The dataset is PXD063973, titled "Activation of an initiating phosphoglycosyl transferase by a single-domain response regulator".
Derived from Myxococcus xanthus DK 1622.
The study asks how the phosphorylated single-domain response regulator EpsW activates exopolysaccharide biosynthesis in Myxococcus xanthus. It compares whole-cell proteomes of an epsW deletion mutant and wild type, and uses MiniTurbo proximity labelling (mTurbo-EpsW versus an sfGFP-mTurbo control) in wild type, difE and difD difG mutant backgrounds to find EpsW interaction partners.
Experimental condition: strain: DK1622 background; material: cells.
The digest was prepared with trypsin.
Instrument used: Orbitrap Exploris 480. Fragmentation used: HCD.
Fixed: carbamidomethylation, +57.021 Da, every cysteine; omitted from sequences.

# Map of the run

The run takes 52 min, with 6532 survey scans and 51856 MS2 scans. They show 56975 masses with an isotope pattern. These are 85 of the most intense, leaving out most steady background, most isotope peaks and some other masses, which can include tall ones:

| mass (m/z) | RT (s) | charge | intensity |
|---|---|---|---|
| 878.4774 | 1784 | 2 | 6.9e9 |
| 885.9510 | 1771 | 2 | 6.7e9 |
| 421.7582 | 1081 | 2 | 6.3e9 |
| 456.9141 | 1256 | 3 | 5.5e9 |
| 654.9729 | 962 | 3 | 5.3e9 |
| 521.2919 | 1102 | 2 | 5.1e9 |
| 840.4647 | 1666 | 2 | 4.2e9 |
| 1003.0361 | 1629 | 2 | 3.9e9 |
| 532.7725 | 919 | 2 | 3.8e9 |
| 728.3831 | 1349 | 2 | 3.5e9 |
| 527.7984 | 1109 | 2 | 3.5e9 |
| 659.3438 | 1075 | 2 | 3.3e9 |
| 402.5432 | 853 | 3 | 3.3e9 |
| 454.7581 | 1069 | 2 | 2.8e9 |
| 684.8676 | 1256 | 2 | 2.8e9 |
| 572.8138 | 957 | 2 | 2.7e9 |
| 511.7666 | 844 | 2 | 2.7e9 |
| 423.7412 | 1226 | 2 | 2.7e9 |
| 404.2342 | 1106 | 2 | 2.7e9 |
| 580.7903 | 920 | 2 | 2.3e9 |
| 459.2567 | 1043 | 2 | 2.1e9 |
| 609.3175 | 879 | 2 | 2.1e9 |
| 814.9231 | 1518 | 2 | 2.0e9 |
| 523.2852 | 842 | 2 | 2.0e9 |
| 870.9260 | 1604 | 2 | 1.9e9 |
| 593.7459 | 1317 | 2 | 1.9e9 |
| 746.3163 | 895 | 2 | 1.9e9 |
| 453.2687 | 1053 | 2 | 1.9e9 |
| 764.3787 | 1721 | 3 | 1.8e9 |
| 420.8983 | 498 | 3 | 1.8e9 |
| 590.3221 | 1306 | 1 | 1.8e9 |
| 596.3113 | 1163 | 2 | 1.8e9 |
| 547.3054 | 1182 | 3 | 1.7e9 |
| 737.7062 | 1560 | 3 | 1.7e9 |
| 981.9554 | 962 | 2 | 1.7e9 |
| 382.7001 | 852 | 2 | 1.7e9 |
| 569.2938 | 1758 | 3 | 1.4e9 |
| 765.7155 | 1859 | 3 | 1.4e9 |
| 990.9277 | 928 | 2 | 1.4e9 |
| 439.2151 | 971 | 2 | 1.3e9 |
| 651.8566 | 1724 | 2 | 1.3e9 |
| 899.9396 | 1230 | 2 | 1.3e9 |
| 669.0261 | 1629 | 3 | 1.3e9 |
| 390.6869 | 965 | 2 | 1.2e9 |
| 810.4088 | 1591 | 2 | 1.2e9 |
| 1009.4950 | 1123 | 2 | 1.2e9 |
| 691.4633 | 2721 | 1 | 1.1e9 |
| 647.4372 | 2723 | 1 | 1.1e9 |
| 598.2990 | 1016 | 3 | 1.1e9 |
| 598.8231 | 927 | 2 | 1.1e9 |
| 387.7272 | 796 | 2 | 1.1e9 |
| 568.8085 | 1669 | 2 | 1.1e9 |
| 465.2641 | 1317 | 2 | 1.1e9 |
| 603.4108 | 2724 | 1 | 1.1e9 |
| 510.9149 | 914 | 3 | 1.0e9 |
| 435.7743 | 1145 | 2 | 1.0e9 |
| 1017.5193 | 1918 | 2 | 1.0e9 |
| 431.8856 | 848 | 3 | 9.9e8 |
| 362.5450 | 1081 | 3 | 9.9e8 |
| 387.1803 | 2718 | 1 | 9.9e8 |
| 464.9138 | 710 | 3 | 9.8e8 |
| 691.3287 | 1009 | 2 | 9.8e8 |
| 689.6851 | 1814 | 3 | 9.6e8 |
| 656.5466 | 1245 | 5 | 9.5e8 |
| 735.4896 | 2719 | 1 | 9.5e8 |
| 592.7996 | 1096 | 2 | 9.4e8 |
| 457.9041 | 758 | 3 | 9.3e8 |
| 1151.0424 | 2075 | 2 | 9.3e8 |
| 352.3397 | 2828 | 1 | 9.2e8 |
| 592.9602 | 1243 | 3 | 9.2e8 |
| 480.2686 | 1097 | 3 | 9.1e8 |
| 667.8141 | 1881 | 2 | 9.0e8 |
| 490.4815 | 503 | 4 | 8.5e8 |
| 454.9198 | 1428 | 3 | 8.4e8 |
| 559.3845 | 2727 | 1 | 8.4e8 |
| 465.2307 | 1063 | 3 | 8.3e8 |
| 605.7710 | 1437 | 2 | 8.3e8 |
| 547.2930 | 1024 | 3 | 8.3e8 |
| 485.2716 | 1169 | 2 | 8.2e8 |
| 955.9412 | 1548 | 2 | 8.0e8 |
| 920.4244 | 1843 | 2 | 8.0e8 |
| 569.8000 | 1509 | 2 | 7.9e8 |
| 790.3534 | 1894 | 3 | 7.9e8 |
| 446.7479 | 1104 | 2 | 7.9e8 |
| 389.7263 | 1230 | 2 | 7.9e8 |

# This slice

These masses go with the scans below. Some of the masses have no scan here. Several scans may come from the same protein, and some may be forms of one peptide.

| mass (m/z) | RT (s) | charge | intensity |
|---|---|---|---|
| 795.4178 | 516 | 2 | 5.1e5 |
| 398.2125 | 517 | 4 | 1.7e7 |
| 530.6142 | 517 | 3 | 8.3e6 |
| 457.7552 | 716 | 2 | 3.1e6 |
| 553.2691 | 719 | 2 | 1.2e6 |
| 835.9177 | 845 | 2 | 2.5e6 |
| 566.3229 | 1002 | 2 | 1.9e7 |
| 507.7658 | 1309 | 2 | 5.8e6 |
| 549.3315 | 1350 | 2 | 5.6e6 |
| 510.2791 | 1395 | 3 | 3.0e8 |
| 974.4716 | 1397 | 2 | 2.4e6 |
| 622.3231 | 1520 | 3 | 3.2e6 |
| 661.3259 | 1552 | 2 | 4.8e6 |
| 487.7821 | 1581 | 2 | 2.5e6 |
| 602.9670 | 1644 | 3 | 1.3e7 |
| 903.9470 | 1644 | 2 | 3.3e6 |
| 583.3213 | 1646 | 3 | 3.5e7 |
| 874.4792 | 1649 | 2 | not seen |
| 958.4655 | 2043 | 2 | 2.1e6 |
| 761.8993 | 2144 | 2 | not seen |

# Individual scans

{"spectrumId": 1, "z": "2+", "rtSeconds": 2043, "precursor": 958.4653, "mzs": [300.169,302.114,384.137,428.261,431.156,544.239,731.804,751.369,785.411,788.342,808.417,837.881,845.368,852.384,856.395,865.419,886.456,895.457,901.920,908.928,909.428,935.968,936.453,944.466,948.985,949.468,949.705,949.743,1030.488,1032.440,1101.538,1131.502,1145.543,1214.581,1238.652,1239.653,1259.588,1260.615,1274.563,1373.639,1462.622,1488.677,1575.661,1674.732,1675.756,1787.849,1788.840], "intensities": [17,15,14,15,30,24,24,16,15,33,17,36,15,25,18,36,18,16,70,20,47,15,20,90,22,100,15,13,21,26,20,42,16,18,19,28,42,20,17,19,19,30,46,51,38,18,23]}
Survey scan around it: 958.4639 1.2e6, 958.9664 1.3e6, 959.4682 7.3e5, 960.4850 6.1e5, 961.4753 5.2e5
Matched peaks: none
Putative IDs: not identified

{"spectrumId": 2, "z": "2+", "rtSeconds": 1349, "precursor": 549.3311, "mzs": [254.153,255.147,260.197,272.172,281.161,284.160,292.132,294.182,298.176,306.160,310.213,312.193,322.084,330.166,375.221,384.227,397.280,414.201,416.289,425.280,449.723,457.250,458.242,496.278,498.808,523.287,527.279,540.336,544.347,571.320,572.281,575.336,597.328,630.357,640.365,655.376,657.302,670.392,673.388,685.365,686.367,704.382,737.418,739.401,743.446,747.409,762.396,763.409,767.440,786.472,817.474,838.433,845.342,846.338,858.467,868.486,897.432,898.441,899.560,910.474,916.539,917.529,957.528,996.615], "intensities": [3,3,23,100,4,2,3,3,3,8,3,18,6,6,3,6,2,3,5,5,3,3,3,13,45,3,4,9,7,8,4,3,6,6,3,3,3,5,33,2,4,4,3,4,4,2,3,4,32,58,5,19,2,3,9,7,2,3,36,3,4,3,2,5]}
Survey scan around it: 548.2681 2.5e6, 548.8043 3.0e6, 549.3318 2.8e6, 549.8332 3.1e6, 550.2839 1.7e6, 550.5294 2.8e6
Matched peaks: 260.20: y2+, 416.29: y4+, 544.35: y5+, 673.39: y6+, 786.47: y7+, 899.56: y8+, 996.62: y9+, 498.81: y9++, 312.19: b3+, 425.28: b4+, 739.40: b7+, 655.38: y6-H2O+, 294.18: b3-H2O+, 397.28: a4+, 540.34: precursor-H2O++, 414.20: int(EQGV)
Putative IDs: {"TPIIEQGVLK": 0.99}
From: PmbA/tldD protein (MXAN_2518, Q1D9D6)

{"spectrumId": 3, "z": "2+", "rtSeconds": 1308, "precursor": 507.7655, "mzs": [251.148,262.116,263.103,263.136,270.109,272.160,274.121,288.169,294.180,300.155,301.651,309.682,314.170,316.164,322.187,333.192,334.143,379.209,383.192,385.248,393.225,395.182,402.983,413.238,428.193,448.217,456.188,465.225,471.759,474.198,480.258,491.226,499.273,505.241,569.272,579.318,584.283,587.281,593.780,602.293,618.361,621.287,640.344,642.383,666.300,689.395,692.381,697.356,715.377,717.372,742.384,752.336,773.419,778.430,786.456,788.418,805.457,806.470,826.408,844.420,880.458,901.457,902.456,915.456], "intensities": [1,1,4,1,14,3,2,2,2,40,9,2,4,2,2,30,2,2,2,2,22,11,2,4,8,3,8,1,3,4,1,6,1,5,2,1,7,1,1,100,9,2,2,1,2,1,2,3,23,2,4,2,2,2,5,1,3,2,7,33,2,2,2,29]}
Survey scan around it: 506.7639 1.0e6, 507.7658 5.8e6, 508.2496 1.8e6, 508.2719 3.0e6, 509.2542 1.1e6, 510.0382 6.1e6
Matched peaks: 333.19: y2+, 448.22: y3+, 505.24: y4+, 602.29: y5+, 301.65: y5++, 715.38: y6+, 844.42: y7+, 915.46: y8+, 300.16: b3+, 413.24: b4+, 316.16: y2-NH3+, 584.28: y5-H2O+, 826.41: y7-H2O+, 272.16: a3+, 270.11: int(PGD), 314.17: int(AEL), 383.19: int(LPGD), 456.19: int(PGDW)
Putative IDs: {"VAELPGDWK": 0.99}
From: PmbA/tldD protein (MXAN_2518, Q1D9D6)

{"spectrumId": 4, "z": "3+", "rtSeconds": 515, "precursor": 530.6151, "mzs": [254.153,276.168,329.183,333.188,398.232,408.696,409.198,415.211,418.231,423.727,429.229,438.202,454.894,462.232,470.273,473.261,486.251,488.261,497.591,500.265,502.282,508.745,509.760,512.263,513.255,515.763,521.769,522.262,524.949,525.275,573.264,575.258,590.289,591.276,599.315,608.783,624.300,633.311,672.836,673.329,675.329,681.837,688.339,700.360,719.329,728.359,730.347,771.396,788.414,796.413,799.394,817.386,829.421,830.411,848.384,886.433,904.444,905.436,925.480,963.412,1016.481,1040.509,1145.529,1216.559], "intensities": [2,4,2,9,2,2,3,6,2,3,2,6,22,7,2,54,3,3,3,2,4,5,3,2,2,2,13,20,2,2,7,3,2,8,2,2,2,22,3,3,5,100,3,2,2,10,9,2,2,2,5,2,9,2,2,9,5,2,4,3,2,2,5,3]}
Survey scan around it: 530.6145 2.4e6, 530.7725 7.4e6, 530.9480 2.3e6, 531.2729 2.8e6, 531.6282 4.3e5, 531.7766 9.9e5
Matched peaks: 418.23: y4+, 675.33: y6+, 788.41: y7+, 925.48: y8+, 1040.51: y9+, 633.31: y11++, 681.84: y12++, 454.89: y12+++, 497.59: y13+++, 333.19: b6++, 329.18: y3-H2O+, 771.40: y7-NH3+, 624.30: y11-H2O++, 672.84: y12-H2O++, 673.33: y12-NH3++, 438.20: int(PPQD), 575.26: int(PPQDH), 688.34: int(PPQDHI)
Putative IDs: {"VKPPQDHIEQAEAK": 0.99}
From: fructose-bisphosphate aldolase (MXAN_3743, Q1D5Z8)

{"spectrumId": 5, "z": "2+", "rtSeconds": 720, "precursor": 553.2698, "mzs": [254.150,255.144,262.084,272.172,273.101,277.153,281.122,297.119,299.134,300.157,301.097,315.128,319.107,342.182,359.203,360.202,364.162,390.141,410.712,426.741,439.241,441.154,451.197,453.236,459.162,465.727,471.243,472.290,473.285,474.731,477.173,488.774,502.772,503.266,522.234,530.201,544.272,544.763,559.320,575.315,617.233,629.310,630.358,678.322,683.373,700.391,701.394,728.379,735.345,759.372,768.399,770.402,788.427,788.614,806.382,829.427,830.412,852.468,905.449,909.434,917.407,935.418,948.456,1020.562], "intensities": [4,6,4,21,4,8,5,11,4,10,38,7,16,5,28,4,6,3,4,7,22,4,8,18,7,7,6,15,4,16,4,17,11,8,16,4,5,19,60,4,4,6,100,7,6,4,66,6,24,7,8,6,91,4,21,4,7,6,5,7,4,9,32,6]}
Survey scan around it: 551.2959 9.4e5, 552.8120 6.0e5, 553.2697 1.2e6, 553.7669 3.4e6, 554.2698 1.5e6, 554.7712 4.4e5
Matched peaks: 364.16: y3+, 451.20: y4+, 522.23: y5+, 678.32: y7+, 735.35: y8+, 806.38: y9+, 935.42: y10+, 300.16: b3+, 917.41: y10-H2O+, 544.27: precursor-H2O++, 544.76: precursor-NH3++
Putative IDs: {"GLEAGGVASCGK": 0.90}
From: Glycosyl hyrolase, family 3 (MXAN_6621, Q1CXY4)

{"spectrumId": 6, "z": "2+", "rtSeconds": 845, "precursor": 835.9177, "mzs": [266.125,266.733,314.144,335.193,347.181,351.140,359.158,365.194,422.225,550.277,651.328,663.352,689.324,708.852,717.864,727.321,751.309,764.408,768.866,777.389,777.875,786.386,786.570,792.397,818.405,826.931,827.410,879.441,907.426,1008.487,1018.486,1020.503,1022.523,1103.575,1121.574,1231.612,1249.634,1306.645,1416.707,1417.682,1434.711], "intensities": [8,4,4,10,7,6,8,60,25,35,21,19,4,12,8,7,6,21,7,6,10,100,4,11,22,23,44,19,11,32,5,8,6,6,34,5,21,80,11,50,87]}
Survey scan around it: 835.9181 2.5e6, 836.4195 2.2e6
Matched peaks: 335.19: y3+, 422.23: y4+, 651.33: y6+, 764.41: y7+, 879.44: y8+, 1008.49: y9+, 1306.65: y12+, 1434.71: y13+, 717.86: y13++, 786.39: y14++, 365.19: b3+, 550.28: b5+, 663.35: b6+, 792.40: b7+, 907.43: b8+, 1020.50: b9+, 1121.57: b10+, 1249.63: b11+, 1103.58: y10-H2O+, 1416.71: y13-H2O+, 1417.68: y13-NH3+, 708.85: y13-H2O++, 777.39: y14-H2O++, 777.88: y14-NH3++, 347.18: b3-H2O+, 1231.61: b11-H2O+, 826.93: precursor-H2O++, 827.41: precursor-NH3++, 266.13: int(HQ), 314.14: int(QGQ)
Putative IDs: {"VHQGQIEDLTQSTSK": 0.99}
From: PmbA/tldD protein (MXAN_2518, Q1D9D6)

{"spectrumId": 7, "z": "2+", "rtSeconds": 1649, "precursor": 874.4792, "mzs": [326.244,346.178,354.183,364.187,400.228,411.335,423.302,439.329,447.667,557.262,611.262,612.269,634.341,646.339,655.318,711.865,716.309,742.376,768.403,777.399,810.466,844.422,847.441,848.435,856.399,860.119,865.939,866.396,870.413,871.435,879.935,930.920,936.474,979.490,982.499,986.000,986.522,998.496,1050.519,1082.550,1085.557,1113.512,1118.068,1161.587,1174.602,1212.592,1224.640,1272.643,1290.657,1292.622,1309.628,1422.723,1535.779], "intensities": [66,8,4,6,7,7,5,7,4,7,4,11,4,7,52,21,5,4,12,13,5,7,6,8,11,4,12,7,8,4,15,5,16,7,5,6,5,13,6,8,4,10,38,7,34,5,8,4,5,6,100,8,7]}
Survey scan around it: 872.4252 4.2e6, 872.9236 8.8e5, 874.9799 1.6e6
Matched peaks: 400.23: y4+, 870.41: y8+, 998.50: y9+, 1113.51: y10+, 557.26: y10++, 1212.59: y11+, 1309.63: y12+, 655.32: y12++, 1422.72: y13+, 711.87: y13++, 1535.78: y14+, 768.40: y14++, 326.24: b3+, 439.33: b4+, 1292.62: y12-NH3+, 411.34: a4+
Putative IDs: {"LVILPVDQGFEHGPAR": 0.99}
From: fructose-bisphosphate aldolase (MXAN_3743, Q1D5Z8)

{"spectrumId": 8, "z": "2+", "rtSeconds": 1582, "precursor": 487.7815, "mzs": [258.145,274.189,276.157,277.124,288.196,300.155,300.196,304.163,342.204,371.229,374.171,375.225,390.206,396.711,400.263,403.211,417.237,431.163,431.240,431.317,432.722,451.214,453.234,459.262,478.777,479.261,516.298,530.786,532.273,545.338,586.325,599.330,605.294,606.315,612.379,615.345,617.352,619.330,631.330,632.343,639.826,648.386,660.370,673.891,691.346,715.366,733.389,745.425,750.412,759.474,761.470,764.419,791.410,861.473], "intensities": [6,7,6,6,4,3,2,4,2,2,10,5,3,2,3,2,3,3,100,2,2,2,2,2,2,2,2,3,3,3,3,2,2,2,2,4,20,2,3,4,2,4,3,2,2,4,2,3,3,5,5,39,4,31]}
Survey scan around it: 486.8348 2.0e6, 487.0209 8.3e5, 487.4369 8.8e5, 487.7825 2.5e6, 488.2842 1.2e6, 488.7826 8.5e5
Matched peaks: 276.16: y2+, 375.23: y3+, 617.35: y5+, 764.42: y6+, 861.47: y7+, 431.24: y7++, 258.15: y2-H2O+, 478.78: precursor-H2O++, 342.20: int(EIV), 374.17: int(PFE), 390.21: int(FEI), 586.33: int(PFEIV), 715.37: int(PFEIVE)
Putative IDs: {"LPFEIVEK": 0.98}
From: Peptidase, M16 (Pitrilysin) family (MXAN_5035, Q1D2D3)

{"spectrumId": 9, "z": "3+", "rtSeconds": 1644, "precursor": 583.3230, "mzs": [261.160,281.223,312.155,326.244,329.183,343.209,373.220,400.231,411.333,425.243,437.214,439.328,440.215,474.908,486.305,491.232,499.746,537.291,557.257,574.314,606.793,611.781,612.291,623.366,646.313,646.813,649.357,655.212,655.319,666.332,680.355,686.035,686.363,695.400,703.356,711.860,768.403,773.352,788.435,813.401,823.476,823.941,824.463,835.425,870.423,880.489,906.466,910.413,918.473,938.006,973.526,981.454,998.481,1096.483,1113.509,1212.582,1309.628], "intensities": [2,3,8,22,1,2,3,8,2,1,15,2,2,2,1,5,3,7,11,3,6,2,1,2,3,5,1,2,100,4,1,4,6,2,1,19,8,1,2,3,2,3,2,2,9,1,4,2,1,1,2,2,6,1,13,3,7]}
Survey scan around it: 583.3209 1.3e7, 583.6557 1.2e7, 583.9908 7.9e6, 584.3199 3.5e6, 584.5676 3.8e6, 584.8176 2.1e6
Same neutral mass as scan 7, at another charge and at about the same time. Shared peaks include scan 7's y9+, y10+, y10++, y11+, y12+, y12++, y13++ and y14++.
Matched peaks: 343.21: y3+, 400.23: y4+, 537.29: y5+, 666.33: y6+, 813.40: y7+, 870.42: y8+, 998.48: y9+, 499.75: y9++, 1113.51: y10+, 557.26: y10++, 1212.58: y11+, 606.79: y11++, 1309.63: y12+, 655.32: y12++, 711.86: y13++, 474.91: y13+++, 768.40: y14++, 326.24: b3+, 439.33: b4+, 981.45: y9-NH3+, 491.23: y9-NH3++, 1096.48: y10-NH3+, 646.31: y12-H2O++, 411.33: a4+, 312.16: int(PVD), 425.24: int(LPVD), 440.22: int(PVDQ), 646.81: y12-H2O++ isotope
Putative IDs: {"LVILPVDQGFEHGPAR": 0.99}
From: fructose-bisphosphate aldolase (MXAN_3743, Q1D5Z8)

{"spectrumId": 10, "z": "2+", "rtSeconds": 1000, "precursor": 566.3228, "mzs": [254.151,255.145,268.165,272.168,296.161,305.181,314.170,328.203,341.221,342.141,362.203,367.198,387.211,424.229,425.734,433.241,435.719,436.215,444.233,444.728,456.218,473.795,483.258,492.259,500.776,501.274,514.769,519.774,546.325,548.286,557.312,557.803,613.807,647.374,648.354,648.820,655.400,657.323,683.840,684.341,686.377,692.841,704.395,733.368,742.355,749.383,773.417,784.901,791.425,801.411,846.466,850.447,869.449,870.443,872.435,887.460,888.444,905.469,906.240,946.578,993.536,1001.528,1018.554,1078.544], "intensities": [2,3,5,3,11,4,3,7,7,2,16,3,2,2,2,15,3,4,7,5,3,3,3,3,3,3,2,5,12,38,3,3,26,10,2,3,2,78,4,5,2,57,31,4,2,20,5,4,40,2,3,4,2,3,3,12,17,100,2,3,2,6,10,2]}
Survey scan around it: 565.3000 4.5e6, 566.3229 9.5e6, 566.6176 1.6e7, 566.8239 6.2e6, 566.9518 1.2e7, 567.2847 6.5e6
Matched peaks: 305.18: y3+, 362.20: y4+, 433.24: y5+, 546.33: y6+, 647.37: y7+, 704.40: y8+, 791.43: y9+, 905.47: y10+, 1018.55: y11+, 341.22: b3+, 686.38: y8-H2O+, 773.42: y9-H2O+, 387.21: y9-H2O++, 887.46: y10-H2O+, 888.44: y10-NH3+, 444.23: y10-H2O++, 444.73: y10-NH3++, 1001.53: y11-NH3+, 500.78: y11-H2O++, 557.31: precursor-H2O++, 557.80: precursor-NH3++, 501.27: y11-H2O++ isotope
Putative IDs: {"LLNSGTLAGTGK": 0.99}
From: fructose-bisphosphate aldolase (MXAN_3743, Q1D5Z8)

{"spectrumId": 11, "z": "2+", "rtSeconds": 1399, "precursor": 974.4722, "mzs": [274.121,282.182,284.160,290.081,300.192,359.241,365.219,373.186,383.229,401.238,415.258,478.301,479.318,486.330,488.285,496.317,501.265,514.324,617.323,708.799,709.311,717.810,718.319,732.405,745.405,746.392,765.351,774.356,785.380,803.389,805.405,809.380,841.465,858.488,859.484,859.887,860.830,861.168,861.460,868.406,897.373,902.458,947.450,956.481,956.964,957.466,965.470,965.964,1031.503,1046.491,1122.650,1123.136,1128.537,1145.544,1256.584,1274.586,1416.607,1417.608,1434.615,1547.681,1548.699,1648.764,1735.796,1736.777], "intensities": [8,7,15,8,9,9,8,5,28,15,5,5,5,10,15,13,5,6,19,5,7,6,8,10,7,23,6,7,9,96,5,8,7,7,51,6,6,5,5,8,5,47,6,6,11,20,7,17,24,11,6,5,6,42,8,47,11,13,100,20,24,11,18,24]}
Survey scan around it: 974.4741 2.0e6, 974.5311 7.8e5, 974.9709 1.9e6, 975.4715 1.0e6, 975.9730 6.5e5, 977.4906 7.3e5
Matched peaks: 359.24: y3+, 488.29: y4+, 617.32: y5+, 902.46: y8+, 1031.50: y9+, 1274.59: y11+, 1434.62: y12+, 717.81: y12++, 1547.68: y13+, 774.36: y13++, 1648.76: y14+, 1735.80: y15+, 868.41: y15++, 300.19: b3+, 401.24: b4+, 514.32: b5+, 803.39: b7+, 1046.49: b9+, 1145.54: b10+, 1256.58: y11-H2O+, 1416.61: y12-H2O+, 1417.61: y12-NH3+, 708.80: y12-H2O++, 709.31: y12-NH3++, 765.35: y13-H2O++, 859.89: y15-NH3++, 282.18: b3-H2O+, 383.23: b4-H2O+, 496.32: b5-H2O+, 785.38: b7-H2O+, 1128.54: b10-NH3+, 486.33: a5+, 965.47: precursor-H2O++, 965.96: precursor-NH3++, 274.12: int(LC), 290.08: int(CE), 415.26: int(LSTL)
Putative IDs: {"VLSTLCENEVGEEELAR": 0.99}
From: Peptidase, M16 (Pitrilysin) family (MXAN_5035, Q1D2D3)

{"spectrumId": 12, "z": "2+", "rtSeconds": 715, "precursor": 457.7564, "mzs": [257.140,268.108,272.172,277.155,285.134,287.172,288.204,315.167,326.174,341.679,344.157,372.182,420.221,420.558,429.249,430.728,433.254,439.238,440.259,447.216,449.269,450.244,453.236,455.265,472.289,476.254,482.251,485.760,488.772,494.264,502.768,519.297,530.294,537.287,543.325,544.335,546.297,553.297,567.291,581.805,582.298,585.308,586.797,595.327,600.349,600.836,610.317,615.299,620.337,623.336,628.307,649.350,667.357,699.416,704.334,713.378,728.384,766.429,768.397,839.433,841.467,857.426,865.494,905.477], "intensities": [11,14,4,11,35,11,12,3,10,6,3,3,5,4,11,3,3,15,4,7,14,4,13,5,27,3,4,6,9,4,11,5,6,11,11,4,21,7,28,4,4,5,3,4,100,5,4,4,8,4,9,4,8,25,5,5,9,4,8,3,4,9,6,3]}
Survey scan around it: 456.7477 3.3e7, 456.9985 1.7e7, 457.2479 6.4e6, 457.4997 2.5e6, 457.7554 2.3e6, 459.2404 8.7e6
Matched peaks: 472.29: y4+, 543.33: y5+, 600.35: y6+, 699.42: y7+, 315.17: b4+, 455.27: y4-NH3+, 287.17: a4+
Putative IDs: {"SGAVGAPTVR": 0.90}
From: PmbA/tldD protein (MXAN_2518, Q1D9D6)

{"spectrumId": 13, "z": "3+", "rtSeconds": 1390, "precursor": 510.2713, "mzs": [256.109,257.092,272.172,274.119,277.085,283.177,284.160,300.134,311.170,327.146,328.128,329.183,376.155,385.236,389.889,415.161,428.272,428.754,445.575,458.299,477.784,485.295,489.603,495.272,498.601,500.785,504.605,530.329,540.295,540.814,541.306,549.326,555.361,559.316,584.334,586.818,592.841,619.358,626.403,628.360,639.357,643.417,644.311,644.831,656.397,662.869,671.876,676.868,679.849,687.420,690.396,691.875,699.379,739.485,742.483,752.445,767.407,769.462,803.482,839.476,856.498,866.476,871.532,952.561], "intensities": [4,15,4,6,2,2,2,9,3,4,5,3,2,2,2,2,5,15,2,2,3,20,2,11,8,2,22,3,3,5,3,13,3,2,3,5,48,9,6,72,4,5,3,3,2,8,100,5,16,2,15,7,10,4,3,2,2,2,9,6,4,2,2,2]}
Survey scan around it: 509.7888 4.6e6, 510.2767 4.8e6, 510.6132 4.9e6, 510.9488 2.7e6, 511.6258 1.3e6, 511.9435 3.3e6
Matched peaks: 559.32: y5+, 687.42: y6+, 871.53: y8+, 586.82: y11++, 679.85: y13++, 541.31: y5-H2O+, 504.61: precursor-NH3+++
Putative IDs: {"AVADGEDALKELAAR": 0.90}
From: PilR2 (pilR2, Q306N7)

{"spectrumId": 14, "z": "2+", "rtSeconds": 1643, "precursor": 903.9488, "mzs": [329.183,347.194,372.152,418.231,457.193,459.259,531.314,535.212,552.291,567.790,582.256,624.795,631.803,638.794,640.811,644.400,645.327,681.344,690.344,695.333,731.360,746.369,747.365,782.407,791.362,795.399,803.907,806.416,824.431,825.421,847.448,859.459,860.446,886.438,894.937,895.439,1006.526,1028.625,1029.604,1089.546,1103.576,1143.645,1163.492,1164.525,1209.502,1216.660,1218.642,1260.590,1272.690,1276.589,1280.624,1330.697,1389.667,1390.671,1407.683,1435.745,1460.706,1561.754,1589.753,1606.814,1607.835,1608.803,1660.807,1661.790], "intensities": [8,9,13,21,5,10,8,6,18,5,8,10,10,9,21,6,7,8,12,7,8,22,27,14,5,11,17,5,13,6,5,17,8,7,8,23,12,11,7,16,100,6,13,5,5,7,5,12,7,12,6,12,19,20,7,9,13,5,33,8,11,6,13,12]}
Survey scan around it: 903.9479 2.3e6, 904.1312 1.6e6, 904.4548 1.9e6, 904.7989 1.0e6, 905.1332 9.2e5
Matched peaks: 347.19: y3+, 418.23: y4+, 531.31: y5+, 644.40: y6+, 1028.63: y9+, 1143.65: y10+, 1272.69: y11+, 1435.75: y12+, 782.41: y13++, 372.15: b3+, 535.21: b4+, 1163.49: b9+, 582.26: b9++, 1276.59: b10+, 638.79: b10++, 1389.67: b11+, 695.33: b11++, 1460.71: b12+, 1589.75: b13+, 1660.81: b14+, 329.18: y3-H2O+, 1561.75: a13+, 894.94: precursor-H2O++, 895.44: precursor-NH3++, 1390.67: b11+ isotope
Putative IDs: {"NEQYEDLRDIIAEAK": 0.99}
From: fructose-bisphosphate aldolase (MXAN_3743, Q1D5Z8)

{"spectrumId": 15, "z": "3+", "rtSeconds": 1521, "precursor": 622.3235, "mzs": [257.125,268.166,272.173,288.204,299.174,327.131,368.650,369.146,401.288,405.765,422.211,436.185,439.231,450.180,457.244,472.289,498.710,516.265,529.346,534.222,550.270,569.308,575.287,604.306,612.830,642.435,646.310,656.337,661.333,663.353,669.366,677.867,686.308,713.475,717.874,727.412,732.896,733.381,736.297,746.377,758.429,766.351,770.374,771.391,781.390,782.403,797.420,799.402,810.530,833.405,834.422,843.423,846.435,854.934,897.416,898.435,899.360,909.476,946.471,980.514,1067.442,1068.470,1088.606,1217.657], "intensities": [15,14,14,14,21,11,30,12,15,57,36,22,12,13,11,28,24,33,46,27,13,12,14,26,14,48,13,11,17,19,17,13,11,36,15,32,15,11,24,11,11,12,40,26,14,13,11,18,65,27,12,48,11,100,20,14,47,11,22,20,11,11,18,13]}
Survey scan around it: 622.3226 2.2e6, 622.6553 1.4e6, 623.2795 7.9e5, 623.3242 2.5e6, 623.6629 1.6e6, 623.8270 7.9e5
Matched peaks: 288.20: y2+, 401.29: y3+, 529.35: y4+, 642.44: y5+, 713.48: y6+, 810.53: y7+, 405.77: y7++, 1088.61: y9+, 1217.66: y10+, 677.87: y11++, 854.93: y14++, 732.90: y12-H2O++, 733.38: y12-NH3++, 797.42: y13-H2O++, 846.44: y14-NH3++, 736.30: int(PEQHED)
Putative IDs: {"GVPEQHEDYPALQIIR": 0.65, "GVPEQHEDYPALQILR": 0.30}
The sequence fits with Ile and with Leu.
From: Peptidase, M16 (Pitrilysin) family (MXAN_5035, Q1D2D3)

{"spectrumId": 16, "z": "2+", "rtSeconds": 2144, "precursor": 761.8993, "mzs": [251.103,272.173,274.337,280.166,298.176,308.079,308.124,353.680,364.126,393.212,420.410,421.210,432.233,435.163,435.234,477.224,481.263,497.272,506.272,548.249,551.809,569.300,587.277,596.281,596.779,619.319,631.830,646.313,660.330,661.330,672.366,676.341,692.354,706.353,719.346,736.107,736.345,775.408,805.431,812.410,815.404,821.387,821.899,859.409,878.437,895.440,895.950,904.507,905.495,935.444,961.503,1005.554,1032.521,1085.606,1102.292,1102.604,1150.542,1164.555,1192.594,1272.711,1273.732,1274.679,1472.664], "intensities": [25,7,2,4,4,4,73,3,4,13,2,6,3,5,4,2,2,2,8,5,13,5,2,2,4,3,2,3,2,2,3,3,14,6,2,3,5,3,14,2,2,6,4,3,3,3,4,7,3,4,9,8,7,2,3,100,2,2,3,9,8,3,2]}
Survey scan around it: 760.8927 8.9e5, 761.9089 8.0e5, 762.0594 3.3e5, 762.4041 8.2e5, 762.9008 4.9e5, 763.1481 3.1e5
Matched peaks: 272.17: y2+, 435.23: y3+, 506.27: y4+, 692.35: y5+, 805.43: y6+, 904.51: y7+, 1005.55: y8+, 1102.60: y9+, 551.81: y9++, 1272.71: y11+, 251.10: b2+, 308.12: b3+, 421.21: b4+, 619.32: b6+, 393.21: a4+, 280.17: int(PTV-H2O), 298.18: int(PTV)
Putative IDs: {"SYGLPTVLWAYPR": 0.90}
From: fructose-bisphosphate aldolase (MXAN_3743, Q1D5Z8)

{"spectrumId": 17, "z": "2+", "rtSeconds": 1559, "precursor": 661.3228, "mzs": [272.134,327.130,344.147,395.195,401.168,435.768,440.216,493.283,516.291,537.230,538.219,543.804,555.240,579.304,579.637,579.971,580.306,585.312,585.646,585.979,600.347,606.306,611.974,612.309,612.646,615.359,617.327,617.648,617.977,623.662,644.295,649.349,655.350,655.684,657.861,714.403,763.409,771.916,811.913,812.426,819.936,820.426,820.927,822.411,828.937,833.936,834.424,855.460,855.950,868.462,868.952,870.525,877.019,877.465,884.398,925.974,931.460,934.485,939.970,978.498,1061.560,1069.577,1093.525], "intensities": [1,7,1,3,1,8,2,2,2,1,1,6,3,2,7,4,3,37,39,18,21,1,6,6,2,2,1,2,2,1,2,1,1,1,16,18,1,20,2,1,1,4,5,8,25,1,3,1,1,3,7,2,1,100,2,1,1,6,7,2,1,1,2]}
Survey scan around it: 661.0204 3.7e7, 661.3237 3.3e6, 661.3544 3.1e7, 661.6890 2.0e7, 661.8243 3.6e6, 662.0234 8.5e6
Matched peaks: 822.41: y7+, 978.50: y9+, 1093.53: y10+, 344.15: b3+, 401.17: b4+, 644.30: b7+
Putative IDs: {"DLDGVGSDLQFR": 0.90}
From: PmbA/tldD protein (MXAN_2518, Q1D9D6)

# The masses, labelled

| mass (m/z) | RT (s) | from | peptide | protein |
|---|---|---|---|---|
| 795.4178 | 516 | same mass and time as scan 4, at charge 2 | VKPPQDHIEQAEAK | fructose-bisphosphate aldolase (Q1D5Z8) |
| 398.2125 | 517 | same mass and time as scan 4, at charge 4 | VKPPQDHIEQAEAK | fructose-bisphosphate aldolase (Q1D5Z8) |
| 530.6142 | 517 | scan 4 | VKPPQDHIEQAEAK | fructose-bisphosphate aldolase (Q1D5Z8) |
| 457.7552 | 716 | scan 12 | SGAVGAPTVR | PmbA/tldD protein (Q1D9D6) |
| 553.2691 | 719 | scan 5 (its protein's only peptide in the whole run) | GLEAGGVASCGK | Glycosyl hyrolase, family 3 (Q1CXY4) (rests on one peptide) |
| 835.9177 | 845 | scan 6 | VHQGQIEDLTQSTSK | PmbA/tldD protein (Q1D9D6) |
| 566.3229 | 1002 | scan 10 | LLNSGTLAGTGK | fructose-bisphosphate aldolase (Q1D5Z8) |
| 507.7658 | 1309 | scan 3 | VAELPGDWK | PmbA/tldD protein (Q1D9D6) |
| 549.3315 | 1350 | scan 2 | TPIIEQGVLK | PmbA/tldD protein (Q1D9D6) |
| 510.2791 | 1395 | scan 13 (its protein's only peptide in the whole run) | AVADGEDALKELAAR | pilR2 (rests on one peptide) |
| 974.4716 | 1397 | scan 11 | VLSTLCENEVGEEELAR | Peptidase, M16 (Pitrilysin) family (Q1D2D3) |
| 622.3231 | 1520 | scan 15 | GVPEQHEDYPALQIIR (I or L uncertain) | Peptidase, M16 (Pitrilysin) family (Q1D2D3) |
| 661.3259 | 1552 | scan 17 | DLDGVGSDLQFR | PmbA/tldD protein (Q1D9D6) |
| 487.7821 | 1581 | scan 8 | LPFEIVEK | Peptidase, M16 (Pitrilysin) family (Q1D2D3) |
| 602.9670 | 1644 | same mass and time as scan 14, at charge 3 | NEQYEDLRDIIAEAK | fructose-bisphosphate aldolase (Q1D5Z8) |
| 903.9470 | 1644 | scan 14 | NEQYEDLRDIIAEAK | fructose-bisphosphate aldolase (Q1D5Z8) |
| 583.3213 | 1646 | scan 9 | LVILPVDQGFEHGPAR | fructose-bisphosphate aldolase (Q1D5Z8) |
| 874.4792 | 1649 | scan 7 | LVILPVDQGFEHGPAR | fructose-bisphosphate aldolase (Q1D5Z8) |
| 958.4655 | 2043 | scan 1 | no label | - |
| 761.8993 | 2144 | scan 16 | SYGLPTVLWAYPR | fructose-bisphosphate aldolase (Q1D5Z8) |

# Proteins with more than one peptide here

- Scans 2, 3, 6, 12 and 17: 5 peptides of PmbA/tldD protein (MXAN_2518, Q1D9D6). These scans cover residues 36-50, 117-125, 304-313 and 418-439 of its 448 residues.
- Scans 4, 7, 9, 10, 14 and 16: 5 peptides of fructose-bisphosphate aldolase (MXAN_3743, Q1D5Z8). These scans cover residues 45-72, 165-192 and 223-236 of its 324 residues.
- Scans 8, 11 and 15: 3 peptides of Peptidase, M16 (Pitrilysin) family (MXAN_5035, Q1D2D3). These scans cover residues 250-265, 276-283 and 324-340 of its 443 residues.